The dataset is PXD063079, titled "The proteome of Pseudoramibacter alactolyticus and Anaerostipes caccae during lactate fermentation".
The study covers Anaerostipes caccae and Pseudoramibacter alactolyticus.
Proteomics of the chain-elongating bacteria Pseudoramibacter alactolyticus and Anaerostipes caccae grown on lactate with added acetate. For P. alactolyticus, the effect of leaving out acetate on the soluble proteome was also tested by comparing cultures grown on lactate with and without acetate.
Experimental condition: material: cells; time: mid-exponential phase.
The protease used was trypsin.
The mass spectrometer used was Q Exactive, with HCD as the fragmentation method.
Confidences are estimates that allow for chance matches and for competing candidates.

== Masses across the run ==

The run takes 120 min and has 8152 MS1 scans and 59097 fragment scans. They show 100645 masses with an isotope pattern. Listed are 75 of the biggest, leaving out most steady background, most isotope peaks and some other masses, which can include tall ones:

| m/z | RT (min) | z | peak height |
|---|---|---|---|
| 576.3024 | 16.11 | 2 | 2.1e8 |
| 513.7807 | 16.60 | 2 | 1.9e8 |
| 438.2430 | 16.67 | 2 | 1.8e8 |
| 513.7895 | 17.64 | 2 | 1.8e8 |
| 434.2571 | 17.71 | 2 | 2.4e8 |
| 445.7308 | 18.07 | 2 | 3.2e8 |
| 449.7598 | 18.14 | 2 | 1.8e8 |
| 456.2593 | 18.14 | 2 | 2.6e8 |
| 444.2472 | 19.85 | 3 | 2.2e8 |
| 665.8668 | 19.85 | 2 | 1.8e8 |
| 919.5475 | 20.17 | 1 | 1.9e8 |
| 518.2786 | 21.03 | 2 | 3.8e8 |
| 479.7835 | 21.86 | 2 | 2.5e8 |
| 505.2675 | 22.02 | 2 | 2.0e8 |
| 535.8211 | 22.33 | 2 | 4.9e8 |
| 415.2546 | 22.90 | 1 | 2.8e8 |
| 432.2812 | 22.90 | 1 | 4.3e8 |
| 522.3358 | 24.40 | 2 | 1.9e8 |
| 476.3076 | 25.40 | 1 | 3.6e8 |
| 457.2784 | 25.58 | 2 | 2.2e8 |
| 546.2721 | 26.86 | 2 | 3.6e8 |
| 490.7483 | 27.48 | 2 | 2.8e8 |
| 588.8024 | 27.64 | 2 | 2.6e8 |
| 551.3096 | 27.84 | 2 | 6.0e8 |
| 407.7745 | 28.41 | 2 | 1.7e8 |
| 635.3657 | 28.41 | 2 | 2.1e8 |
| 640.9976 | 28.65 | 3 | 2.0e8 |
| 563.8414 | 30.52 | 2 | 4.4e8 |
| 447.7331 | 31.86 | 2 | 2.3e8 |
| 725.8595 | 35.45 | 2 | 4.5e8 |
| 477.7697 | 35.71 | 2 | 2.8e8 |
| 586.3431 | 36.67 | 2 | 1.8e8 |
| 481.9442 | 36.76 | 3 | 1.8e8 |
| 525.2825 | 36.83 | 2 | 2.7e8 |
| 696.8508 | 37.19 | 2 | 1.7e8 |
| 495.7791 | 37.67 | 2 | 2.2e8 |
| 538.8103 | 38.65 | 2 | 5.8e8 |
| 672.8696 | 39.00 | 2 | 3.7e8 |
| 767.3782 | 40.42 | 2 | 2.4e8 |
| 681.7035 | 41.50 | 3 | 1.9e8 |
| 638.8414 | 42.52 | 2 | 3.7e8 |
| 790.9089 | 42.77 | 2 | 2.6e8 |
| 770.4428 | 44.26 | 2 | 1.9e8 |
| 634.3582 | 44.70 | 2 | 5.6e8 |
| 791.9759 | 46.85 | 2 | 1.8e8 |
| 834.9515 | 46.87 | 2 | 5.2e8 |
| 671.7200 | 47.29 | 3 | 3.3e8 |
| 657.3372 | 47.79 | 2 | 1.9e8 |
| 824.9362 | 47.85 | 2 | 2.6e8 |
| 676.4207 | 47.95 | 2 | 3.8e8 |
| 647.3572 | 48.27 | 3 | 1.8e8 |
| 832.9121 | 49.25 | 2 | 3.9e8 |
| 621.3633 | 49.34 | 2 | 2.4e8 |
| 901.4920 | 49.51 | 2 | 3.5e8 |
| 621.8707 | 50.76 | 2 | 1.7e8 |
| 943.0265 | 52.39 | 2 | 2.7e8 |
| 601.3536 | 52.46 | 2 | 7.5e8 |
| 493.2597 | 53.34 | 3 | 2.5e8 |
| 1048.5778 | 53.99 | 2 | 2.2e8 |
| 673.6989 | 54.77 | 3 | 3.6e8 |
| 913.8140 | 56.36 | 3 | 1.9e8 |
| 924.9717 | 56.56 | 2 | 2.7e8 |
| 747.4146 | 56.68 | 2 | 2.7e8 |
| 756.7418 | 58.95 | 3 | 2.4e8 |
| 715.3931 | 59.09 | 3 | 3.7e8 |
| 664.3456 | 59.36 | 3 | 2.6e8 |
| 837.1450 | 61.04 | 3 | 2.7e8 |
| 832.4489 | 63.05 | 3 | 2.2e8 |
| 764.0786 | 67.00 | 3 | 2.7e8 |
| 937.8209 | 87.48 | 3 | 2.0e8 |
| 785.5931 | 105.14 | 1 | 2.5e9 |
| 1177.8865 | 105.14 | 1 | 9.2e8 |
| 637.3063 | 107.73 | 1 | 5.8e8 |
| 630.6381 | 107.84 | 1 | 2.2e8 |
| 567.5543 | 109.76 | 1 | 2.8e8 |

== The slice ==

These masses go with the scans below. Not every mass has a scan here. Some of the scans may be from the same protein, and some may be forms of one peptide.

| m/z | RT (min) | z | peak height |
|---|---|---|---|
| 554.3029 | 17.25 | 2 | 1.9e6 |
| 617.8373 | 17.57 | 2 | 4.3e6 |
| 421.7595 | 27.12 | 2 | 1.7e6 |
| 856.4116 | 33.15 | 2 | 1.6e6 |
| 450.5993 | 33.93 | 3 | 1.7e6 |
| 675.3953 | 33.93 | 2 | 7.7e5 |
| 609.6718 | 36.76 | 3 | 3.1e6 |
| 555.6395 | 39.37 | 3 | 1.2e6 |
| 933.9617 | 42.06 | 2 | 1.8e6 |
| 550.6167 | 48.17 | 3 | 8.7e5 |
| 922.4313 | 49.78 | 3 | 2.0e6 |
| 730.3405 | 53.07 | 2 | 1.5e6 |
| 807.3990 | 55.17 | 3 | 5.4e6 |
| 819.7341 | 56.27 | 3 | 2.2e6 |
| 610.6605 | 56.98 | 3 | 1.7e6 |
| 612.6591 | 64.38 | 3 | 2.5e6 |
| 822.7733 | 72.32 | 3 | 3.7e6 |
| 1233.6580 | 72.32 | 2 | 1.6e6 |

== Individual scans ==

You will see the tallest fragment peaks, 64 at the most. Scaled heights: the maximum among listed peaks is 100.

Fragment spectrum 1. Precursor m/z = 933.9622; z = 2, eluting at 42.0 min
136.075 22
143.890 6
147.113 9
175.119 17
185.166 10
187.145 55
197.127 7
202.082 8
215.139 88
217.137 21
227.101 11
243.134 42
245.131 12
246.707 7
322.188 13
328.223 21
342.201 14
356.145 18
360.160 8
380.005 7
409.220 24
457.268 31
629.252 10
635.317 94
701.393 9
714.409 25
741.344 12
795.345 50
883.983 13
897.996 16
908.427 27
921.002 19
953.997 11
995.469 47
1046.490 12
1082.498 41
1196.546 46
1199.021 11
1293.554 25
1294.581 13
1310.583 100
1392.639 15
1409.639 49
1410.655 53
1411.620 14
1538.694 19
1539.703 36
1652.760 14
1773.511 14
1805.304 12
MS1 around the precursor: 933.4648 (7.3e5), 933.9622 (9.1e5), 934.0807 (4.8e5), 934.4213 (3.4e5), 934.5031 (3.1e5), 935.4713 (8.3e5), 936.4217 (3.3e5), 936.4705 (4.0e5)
Candidate: TLLEVNNSSLC[Carbamidomethyl]PESFR with an M+1 precursor, very high
From: PHP domain protein (ANACAC_00284, B0M9R2, Anaerostipes caccae)
Ions assigned: 1310.58 y11, 635.32 y5, 215.14 b2, 187.15 a2, 795.35 y6, 1409.64 y12, 995.47 y8, 1196.55 y10, 243.13 internal LE, 1082.50 y9, 1539.70 y13 13C, 457.27 b4, 908.43 y7, 1293.55 y11-NH3, 409.22 y3, 328.22 b3, 1538.69 y13, 175.12 y1, 1392.64 y12-NH3, 342.20 internal LEV, 322.19 y2, 227.10 internal PE, 202.08 internal NS, 197.13 b2-H2O

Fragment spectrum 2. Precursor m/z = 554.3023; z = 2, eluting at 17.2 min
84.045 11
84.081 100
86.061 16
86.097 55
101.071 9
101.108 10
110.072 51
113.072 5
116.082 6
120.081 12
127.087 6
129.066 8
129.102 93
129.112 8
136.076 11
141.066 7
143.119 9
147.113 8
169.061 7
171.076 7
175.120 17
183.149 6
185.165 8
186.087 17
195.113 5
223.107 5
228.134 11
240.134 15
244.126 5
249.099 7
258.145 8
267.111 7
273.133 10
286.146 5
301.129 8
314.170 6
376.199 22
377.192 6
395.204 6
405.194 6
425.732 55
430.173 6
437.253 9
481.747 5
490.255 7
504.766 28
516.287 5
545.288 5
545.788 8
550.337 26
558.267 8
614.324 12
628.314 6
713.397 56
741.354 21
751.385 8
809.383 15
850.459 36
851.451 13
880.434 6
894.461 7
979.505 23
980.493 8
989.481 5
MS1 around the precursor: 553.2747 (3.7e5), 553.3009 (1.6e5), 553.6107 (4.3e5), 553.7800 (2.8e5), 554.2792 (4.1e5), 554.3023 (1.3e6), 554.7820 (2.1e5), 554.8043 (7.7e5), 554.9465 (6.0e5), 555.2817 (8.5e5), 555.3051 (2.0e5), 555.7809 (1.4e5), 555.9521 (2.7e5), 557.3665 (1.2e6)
Candidate: KEHYIYRV, very high
From: Nitroreductase family protein (ANACAC_03771, B0MJF9, Anaerostipes caccae)
Ions assigned: 84.08 imm. K-NH3, 713.40 y5, 86.10 imm. L/I, 425.73 y6++, 110.07 imm. H, 850.46 y6, 550.34 y4, 979.51 y7, 240.13 b2-H2O, 136.08 imm. Y, 84.05 imm. E-H2O, 101.11 a1, 273.13 internal HY-CO, 437.25 y3, 258.15 b2, 545.79 p-NH3++, 558.27 b4, 301.13 internal HY, 490.26 y7++, 249.10 internal EH-H2O, 267.11 internal EH, 395.20 b3, 377.19 b3-H2O, 430.17 internal EHY, 545.29 p-H2O++, 481.75 y7-NH3++

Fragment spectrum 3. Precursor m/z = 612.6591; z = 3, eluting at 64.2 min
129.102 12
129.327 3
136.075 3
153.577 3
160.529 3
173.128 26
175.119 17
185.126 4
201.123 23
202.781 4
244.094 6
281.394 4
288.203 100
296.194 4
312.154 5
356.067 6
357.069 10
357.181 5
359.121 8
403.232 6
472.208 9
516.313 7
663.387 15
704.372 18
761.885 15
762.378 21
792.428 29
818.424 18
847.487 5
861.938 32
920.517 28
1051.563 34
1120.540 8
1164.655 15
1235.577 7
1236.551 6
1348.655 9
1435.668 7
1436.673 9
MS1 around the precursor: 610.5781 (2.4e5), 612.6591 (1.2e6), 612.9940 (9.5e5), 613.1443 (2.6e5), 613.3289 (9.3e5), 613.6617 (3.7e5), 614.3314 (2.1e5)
Candidate: LSLDNELMKEFLDIR, very high
From: PHP domain protein (ANACAC_00284, B0M9R2, Anaerostipes caccae)
Ions assigned: 288.20 y2, 1051.56 y8, 861.94 y14++, 792.43 y6, 920.52 y7, 173.13 a2, 201.12 b2, 704.37 y11++, 818.42 y13++, 175.12 y1, 663.39 y5, 761.89 y12++, 1164.66 y9, 472.21 internal LDNE, 359.12 internal DNE, 516.31 y4, 403.23 y3, 244.09 internal NE, 296.19 b3-H2O

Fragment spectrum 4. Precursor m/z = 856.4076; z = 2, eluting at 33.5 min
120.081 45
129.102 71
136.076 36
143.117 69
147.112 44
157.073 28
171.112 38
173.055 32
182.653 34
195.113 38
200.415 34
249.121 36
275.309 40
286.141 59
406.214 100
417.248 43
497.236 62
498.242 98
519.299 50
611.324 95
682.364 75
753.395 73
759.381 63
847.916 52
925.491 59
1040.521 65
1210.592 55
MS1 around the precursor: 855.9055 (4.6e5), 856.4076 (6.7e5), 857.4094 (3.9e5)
Candidate: IGDEEQNTAAYLGAMK with an M+1 precursor, high or IGDEEQN[Deamidated]TAAYLGAMK, very low
A deamidated peptide is hard to tell from a heavier isotope of the unmodified one.
From: PHP domain protein (ANACAC_00284, B0M9R2, Anaerostipes caccae)
Ions assigned (best match): 406.21 y4, 682.36 y6, 753.40 y7, 129.10 y1-H2O, 143.12 a2, 286.14 b3, 925.49 y9, 519.30 y5, 147.11 y1, 171.11 b2, 136.08 imm. Y, 173.06 internal GD

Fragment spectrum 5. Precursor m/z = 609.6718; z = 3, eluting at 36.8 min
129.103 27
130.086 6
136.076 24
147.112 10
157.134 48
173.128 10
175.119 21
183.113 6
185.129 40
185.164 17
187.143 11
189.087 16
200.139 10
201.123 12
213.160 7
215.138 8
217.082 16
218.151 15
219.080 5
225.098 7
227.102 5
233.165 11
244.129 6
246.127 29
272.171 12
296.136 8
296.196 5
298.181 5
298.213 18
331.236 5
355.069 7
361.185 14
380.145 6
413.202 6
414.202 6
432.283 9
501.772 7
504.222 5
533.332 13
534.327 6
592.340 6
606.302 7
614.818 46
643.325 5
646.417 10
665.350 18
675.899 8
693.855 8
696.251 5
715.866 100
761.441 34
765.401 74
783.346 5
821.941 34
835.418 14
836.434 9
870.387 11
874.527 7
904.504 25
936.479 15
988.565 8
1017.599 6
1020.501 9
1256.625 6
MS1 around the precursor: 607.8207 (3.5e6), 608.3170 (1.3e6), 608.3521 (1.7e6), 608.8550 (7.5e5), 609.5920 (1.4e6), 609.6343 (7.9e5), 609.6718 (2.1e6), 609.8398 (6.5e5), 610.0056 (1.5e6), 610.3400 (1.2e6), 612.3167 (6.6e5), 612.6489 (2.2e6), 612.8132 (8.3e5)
Candidate: ALIVTTPEVSAIRDADR, very high
From: Septum site-determining protein MinD (minD, B0M9U0, Anaerostipes caccae)
Ions assigned: 715.87 y13++, 765.40 y14++, 157.13 a2, 614.82 y11++, 185.13 b2, 821.94 y15++, 175.12 y1, 665.35 y12++, 298.21 b3, 185.16 internal IV-CO, 361.19 y3, 201.12 internal VT, 173.13 internal VT-CO, 501.77 y9++, 213.16 internal IV, 606.30 y11-NH3++, 183.11 internal VT-H2O, 413.20 internal PEVS, 227.10 internal PE

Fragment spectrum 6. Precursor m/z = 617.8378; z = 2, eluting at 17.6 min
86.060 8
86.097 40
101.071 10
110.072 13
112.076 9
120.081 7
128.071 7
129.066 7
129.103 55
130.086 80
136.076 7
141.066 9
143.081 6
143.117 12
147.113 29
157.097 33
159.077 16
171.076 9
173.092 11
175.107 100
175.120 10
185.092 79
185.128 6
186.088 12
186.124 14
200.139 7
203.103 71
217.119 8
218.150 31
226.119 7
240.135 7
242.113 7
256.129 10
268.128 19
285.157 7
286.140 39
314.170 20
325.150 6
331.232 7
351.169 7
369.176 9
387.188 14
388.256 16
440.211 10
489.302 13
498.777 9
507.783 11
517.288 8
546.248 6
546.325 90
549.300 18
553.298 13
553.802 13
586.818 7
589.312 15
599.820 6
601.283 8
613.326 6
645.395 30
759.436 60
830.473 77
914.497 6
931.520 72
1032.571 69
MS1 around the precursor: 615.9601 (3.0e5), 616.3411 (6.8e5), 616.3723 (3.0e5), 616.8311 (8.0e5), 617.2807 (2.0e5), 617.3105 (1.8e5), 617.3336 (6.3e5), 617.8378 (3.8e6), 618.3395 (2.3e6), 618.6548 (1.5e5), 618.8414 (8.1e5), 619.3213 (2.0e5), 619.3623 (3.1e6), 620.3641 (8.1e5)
Candidate: TTTTANVGTGLAK, very high
From: Septum site-determining protein MinD (minD, B0M9U0, Anaerostipes caccae)
Ions assigned: 175.11 a2, 546.33 y6, 130.09 y1-NH3, 185.09 b2-H2O, 830.47 y9, 931.52 y10, 203.10 b2, 1032.57 y11, 759.44 y8, 129.10 y1-H2O, 86.10 imm. L/I, 286.14 b3-H2O, 157.10 internal VG, 218.15 y2, 645.40 y7, 147.11 y1, 159.08 internal GT, 388.26 y4, 387.19 b4-H2O, 489.30 y5, 186.09 internal AN, 507.78 y11-H2O++, 173.09 internal TA, 141.07 internal GT-H2O, 285.16 internal ANV, 331.23 y3, 200.14 y2-H2O, 914.50 y10-NH3, 185.13 internal LA

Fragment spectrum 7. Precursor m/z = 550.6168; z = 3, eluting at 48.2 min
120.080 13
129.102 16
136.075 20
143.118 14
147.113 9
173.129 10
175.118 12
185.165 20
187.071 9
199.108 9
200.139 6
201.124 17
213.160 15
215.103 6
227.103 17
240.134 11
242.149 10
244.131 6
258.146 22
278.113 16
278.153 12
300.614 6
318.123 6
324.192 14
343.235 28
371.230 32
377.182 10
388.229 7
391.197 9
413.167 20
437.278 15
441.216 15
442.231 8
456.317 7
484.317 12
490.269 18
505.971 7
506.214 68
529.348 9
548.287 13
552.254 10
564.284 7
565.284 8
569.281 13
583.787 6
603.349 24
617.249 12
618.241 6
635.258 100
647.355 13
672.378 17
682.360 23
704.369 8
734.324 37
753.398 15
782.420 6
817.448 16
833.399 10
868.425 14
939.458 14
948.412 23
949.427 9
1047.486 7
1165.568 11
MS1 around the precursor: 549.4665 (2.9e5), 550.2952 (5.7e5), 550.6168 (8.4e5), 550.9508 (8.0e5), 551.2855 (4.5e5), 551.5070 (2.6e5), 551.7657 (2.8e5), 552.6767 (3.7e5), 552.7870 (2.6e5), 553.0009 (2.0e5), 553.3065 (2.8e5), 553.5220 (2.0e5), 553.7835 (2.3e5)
Candidate: IVYNLVDVVEGNC[Carbamidomethyl]R, very high
From: Septum site-determining protein MinD (minD, B0M9U0, Anaerostipes caccae)
Ions assigned: 635.26 y5, 506.21 y4, 734.32 y6, 603.35 b5, 948.41 y8, 136.08 imm. Y, 185.17 a2, 490.27 b4, 278.11 internal YN, 817.45 b7, 213.16 b2, 175.12 y1, 617.25 y5-H2O, 833.40 y7, 377.18 internal VYN, 187.07 internal EG, 391.20 internal YNL, 442.23 internal NLVD, 1047.49 y9, 215.10 internal VD, 618.24 y5-NH3, 318.12 y2-NH3
Another precursor seems to contribute: LSGIIPEADAIQYMK, charge 3, m/z 550.29; its peaks: 147.11 y1, 201.12 b2, 258.15 b3, 278.15 y2, 371.23 b4, 441.22 y3, 484.32 b5, 682.36 y5, 753.40 y6, 868.43 y7, 939.46 y8

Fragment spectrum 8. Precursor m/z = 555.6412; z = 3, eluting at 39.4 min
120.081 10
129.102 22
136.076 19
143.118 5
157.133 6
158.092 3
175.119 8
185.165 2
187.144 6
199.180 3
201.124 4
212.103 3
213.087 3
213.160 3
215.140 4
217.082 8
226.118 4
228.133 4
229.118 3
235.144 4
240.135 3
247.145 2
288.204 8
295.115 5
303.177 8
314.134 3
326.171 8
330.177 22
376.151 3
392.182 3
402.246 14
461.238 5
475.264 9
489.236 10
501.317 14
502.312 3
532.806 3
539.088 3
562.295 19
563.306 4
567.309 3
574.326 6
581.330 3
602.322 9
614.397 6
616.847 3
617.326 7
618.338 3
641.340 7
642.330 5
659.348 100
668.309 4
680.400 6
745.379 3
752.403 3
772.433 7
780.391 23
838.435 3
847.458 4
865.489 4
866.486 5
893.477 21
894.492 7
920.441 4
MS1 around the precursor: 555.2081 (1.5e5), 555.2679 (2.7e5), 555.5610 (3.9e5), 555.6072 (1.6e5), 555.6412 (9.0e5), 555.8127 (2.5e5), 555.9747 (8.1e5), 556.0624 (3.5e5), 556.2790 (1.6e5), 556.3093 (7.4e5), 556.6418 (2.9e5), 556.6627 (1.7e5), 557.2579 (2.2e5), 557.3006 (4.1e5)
Candidate: KYPDLYLLPSAQTR, very high
From: Septum site-determining protein MinD (minD, B0M9U0, Anaerostipes caccae)
Ions assigned: 659.35 y6, 780.39 b6, 330.18 y6++, 893.48 b7, 562.30 y5, 136.08 imm. Y, 489.24 internal YPDL, 602.32 internal PDLYL, 475.26 y4, 326.17 internal PDL, 175.12 y1, 641.34 y6-H2O, 772.43 y7, 617.33 b5, 201.12 internal DL-CO, 376.15 internal YPD, 213.09 internal PD, 752.40 a6, 581.33 y10++, 158.09 y1-NH3, 392.18 internal DLY, 229.12 internal DL

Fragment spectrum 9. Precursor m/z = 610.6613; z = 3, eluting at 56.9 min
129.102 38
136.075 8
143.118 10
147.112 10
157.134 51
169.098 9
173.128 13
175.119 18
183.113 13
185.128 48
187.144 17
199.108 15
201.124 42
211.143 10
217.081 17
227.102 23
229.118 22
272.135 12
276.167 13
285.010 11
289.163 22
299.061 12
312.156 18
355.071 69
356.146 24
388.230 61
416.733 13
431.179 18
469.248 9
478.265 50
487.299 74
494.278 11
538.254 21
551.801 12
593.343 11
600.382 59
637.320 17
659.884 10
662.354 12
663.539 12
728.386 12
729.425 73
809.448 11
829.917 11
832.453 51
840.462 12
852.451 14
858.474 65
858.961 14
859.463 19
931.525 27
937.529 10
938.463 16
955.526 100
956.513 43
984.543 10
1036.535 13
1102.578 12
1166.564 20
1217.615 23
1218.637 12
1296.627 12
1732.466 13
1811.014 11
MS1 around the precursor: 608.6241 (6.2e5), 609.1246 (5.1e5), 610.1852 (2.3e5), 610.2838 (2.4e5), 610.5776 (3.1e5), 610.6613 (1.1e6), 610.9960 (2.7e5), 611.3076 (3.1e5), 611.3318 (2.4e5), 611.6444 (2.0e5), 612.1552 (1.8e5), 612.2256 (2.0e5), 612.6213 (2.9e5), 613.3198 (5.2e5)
Candidate: ALLSEVDFPEELVVNR, very high
From: PHP domain protein (ANACAC_00284, B0M9R2, Anaerostipes caccae)
Ions assigned: 955.53 y8, 487.30 y4, 729.43 y6, 858.47 y7, 388.23 y3, 600.38 y5, 157.13 a2, 478.27 y8++, 185.13 b2, 201.12 internal LS, 356.15 internal PEE, 227.10 internal PE, 1217.62 y10, 229.12 internal EV, 289.16 y2, 175.12 y1, 431.18 internal SEVD, 217.08 internal SE, 199.11 internal PE-CO, 183.11 internal LS-H2O, 173.13 internal LS-CO, 272.14 y2-NH3, 1102.58 y9, 840.46 y7-H2O, 728.39 b7, 551.80 y9++

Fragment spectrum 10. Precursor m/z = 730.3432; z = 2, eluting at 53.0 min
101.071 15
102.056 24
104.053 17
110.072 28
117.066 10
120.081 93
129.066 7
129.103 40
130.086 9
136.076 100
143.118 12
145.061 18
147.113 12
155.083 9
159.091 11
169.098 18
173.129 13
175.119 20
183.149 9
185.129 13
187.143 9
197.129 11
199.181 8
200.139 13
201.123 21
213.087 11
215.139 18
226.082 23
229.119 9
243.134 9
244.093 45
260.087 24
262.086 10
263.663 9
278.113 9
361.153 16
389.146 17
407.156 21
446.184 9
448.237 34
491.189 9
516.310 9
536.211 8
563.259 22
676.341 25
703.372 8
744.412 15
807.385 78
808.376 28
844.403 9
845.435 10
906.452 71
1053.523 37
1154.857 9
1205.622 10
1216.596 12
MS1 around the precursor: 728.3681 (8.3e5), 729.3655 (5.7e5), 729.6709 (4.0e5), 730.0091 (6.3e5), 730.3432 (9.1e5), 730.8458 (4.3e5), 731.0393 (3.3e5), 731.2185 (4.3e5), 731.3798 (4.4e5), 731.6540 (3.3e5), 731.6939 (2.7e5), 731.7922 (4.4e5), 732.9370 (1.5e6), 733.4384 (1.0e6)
Candidate: ENYFVMLDLC[Carbamidomethyl]R, very high
From: PHP domain protein (ANACAC_00284, B0M9R2, Anaerostipes caccae)
Ions assigned: 136.08 imm. Y, 120.08 imm. F, 807.39 y6, 906.45 y7, 244.09 b2, 1053.52 y8, 448.24 y3, 676.34 y5, 102.06 a1, 226.08 b2-H2O, 563.26 y4, 201.12 internal LD-CO, 407.16 b3, 175.12 y1, 104.05 imm. M, 389.15 b3-H2O, 1216.60 y9, 229.12 internal LD, 278.11 internal NY, 536.21 b4-H2O

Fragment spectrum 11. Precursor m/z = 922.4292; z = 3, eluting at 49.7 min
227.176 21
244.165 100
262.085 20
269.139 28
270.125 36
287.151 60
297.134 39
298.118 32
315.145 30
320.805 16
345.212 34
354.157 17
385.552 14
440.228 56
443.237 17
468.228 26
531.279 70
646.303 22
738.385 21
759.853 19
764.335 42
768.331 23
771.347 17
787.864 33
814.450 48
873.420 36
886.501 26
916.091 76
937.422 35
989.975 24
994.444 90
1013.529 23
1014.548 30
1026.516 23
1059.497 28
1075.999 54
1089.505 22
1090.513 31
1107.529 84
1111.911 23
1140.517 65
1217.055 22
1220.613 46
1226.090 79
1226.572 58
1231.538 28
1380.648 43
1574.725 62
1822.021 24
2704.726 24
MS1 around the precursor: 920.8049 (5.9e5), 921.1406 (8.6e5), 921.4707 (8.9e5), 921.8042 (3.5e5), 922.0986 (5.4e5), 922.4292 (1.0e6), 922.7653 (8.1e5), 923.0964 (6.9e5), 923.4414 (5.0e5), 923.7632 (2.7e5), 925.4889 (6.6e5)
Candidate: QWGIEGDYAGIGHC[Carbamidomethyl]ILGYQDGETPK with an M+1 precursor, very high
From: Nitroreductase family protein (ANACAC_03771, B0MJF9, Anaerostipes caccae)
Ions assigned: 244.17 y2, 994.44 y9, 1107.53 y10, 916.09 p-H2O+++, 531.28 y5, 1140.52 y21++, 1574.73 y14, 287.15 a2, 1076.00 y20++, 1220.61 y11, 1380.65 y12, 297.13 b2-H2O, 937.42 y8, 345.21 y3, 787.86 y14++, 298.12 b2-NH3, 1090.51 y10-NH3, 315.15 b2, 468.23 b4-NH3, 989.98 y18++, 768.33 b7-H2O, 1217.06 y23-NH3++, 646.30 y6, 227.18 internal IL, 354.16 b3-H2O

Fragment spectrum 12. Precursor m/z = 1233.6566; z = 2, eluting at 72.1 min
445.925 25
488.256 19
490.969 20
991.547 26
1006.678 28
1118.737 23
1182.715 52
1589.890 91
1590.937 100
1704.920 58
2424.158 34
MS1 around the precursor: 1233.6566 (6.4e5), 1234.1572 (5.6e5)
Candidate: FLGNESIDPFYGAPTVIVVLADK with an M+1 precursor, low
From: Nitroreductase family protein (ANACAC_03771, B0MJF9, Anaerostipes caccae), if the peptide is right
Ions assigned: 1589.89 y15, 1704.92 y16, 1182.72 y12

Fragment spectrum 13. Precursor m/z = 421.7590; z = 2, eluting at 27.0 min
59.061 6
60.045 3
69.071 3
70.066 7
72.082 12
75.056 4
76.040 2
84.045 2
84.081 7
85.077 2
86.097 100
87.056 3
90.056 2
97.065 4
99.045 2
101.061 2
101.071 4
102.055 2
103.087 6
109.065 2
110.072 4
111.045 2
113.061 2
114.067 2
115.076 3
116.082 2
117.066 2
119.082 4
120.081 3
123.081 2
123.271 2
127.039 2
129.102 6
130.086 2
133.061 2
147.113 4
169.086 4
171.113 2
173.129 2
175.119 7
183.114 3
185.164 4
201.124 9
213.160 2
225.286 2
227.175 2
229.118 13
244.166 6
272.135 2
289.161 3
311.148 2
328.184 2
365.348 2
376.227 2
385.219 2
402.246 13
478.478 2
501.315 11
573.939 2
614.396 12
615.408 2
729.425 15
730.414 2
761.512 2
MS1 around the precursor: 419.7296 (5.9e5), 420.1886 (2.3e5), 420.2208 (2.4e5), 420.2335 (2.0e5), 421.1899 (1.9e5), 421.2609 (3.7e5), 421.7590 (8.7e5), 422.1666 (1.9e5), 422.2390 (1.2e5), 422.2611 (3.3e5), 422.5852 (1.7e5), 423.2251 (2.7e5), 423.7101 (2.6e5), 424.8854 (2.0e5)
Candidate: IDLVINR, very high
From: Septum site-determining protein MinD (minD, B0M9U0, Anaerostipes caccae)
Ions assigned: 86.10 imm. L/I, 729.43 y6, 402.25 y3, 229.12 b2, 614.40 y5, 72.08 imm. V, 501.32 y4, 201.12 a2, 175.12 y1, 185.16 internal LV-CO, 87.06 imm. N, 289.16 y2, 213.16 internal LV, 272.14 y2-NH3, 385.22 y3-NH3, 328.18 internal DLV

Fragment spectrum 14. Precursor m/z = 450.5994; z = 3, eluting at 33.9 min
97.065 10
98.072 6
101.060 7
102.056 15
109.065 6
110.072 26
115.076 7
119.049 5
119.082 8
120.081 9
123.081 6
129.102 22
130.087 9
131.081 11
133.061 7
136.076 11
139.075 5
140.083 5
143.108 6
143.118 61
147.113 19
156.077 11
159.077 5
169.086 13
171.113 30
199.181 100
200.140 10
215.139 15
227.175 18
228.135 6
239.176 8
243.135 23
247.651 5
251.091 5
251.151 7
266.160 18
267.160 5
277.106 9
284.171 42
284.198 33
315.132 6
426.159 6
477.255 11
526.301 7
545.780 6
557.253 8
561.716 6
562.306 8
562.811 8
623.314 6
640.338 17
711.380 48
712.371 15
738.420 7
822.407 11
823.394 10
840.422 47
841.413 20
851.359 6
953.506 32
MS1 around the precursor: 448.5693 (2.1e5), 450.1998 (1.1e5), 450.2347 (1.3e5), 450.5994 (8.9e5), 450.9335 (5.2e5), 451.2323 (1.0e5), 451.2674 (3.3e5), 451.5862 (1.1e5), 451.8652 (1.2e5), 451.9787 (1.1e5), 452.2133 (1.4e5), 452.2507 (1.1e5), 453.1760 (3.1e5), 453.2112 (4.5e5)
Candidate: IIGLLEANEIHK, very high
From: Septum site-determining protein MinD (minD, B0M9U0, Anaerostipes caccae)
Ions assigned: 199.18 a2, 143.12 internal IG-CO, 711.38 y6, 840.42 y7, 284.17 y2, 284.20 b3, 953.51 y8, 171.11 internal IG, 110.07 imm. H, 243.14 internal LE, 129.10 y1-H2O, 147.11 y1, 227.18 b2, 266.16 y2-H2O, 640.34 y5, 102.06 imm. E, 215.14 internal LE-CO, 822.41 y7-H2O, 477.26 y8++, 823.39 y7-NH3, 130.09 y1-NH3, 562.81 y10++ 13C, 562.31 y10++, 251.15 internal IH, 526.30 y4, 623.31 y5-NH3, 315.13 internal EAN

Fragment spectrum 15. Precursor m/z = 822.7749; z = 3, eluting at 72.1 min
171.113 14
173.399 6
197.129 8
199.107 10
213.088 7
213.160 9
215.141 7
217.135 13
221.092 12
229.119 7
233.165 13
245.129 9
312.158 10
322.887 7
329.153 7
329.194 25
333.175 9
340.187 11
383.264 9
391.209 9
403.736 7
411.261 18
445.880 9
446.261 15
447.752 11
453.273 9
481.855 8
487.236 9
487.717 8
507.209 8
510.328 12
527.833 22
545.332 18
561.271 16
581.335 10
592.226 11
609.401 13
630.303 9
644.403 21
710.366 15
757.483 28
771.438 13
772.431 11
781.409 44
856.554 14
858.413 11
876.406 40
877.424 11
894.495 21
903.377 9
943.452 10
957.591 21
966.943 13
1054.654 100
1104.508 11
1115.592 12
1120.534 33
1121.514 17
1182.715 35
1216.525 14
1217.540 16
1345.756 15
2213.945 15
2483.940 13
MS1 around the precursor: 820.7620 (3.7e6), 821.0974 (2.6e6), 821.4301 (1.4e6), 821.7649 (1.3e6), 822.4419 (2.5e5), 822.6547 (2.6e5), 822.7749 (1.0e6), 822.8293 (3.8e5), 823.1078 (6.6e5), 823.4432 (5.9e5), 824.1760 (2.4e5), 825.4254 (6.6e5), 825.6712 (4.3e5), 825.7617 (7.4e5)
Candidate: FLGNESIDPFYGAPTVIVVLADK with an M+1 precursor, very high
From: Nitroreductase family protein (ANACAC_03771, B0MJF9, Anaerostipes caccae)
Ions assigned: 1054.65 y10, 876.41 b8, 1182.72 y12, 1120.53 b10, 757.48 y7, 527.83 y10++, 644.40 y6, 957.59 y9, 545.33 y5, 411.26 internal PTVI, 561.27 b5, 446.26 y4, 1345.76 y13, 171.11 internal LG, 856.55 y8, 609.40 internal PTVIVV, 233.17 a2, 217.14 internal PF-CO, 221.09 internal YG, 510.33 internal PTVIV, 858.41 b8-H2O, 199.11 internal PT, 333.18 y3, 213.16 internal VI, 383.26 internal VVLA, 245.13 internal PF, 213.09 internal DP, 229.12 internal ID

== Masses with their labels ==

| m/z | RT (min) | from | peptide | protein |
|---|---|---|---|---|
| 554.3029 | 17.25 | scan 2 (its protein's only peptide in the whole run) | KEHYIYRV | Nitroreductase family protein (B0MJF9) (rests on one peptide) |
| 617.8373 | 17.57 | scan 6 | TTTTANVGTGLAK | minD |
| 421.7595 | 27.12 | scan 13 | IDLVINR | minD |
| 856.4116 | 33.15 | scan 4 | IGDEEQNTAAYLGAMK with an M+1 precursor | PHP domain protein (B0M9R2) |
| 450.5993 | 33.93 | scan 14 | IIGLLEANEIHK | minD |
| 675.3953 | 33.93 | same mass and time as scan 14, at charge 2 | IIGLLEANEIHK | minD |
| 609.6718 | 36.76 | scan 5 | ALIVTTPEVSAIRDADR | minD |
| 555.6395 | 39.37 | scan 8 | KYPDLYLLPSAQTR | minD |
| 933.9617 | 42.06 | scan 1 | TLLEVNNSSLC[Carbamidomethyl]PESFR with an M+1 precursor | PHP domain protein (B0M9R2) |
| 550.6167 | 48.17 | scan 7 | IVYNLVDVVEGNC[Carbamidomethyl]R | minD |
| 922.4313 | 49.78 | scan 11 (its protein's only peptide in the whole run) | QWGIEGDYAGIGHC[Carbamidomethyl]ILGYQDGETPK with an M+1 precursor | Nitroreductase family protein (B0MJF9) (rests on one peptide) |
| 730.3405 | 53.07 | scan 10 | ENYFVMLDLC[Carbamidomethyl]R | PHP domain protein (B0M9R2) |
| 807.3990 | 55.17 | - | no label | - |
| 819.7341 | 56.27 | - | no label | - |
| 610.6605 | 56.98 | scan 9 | ALLSEVDFPEELVVNR | PHP domain protein (B0M9R2) |
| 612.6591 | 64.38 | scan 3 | LSLDNELMKEFLDIR | PHP domain protein (B0M9R2) |
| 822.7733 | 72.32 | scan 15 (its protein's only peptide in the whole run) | FLGNESIDPFYGAPTVIVVLADK with an M+1 precursor | Nitroreductase family protein (B0MJF9) (rests on one peptide) |
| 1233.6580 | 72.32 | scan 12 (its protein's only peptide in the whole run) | FLGNESIDPFYGAPTVIVVLADK with an M+1 precursor (uncertain) | Nitroreductase family protein (B0MJF9), if the peptide is right (rests on one peptide) |

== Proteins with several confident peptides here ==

- Scans 1, 3, 4, 9 and 10: 5 peptides of PHP domain protein (ANACAC_00284, B0M9R2, Anaerostipes caccae). These scans cover residues 84-98, 109-124, 155-170, 175-185 and 211-226 of its 240 residues.
- Scans 2, 11 and 15: 3 peptides of Nitroreductase family protein (ANACAC_03771, B0MJF9, Anaerostipes caccae). These scans cover residues 67-89, 137-161 and 166-173 of its 173 residues. Scan 12 may belong here too.
- Scans 5, 6, 7, 8, 13 and 14: 6 peptides of Septum site-determining protein MinD (minD, B0M9U0, Anaerostipes caccae). These scans cover residues 17-29, 56-69, 79-92 and 138-173 of its 261 residues.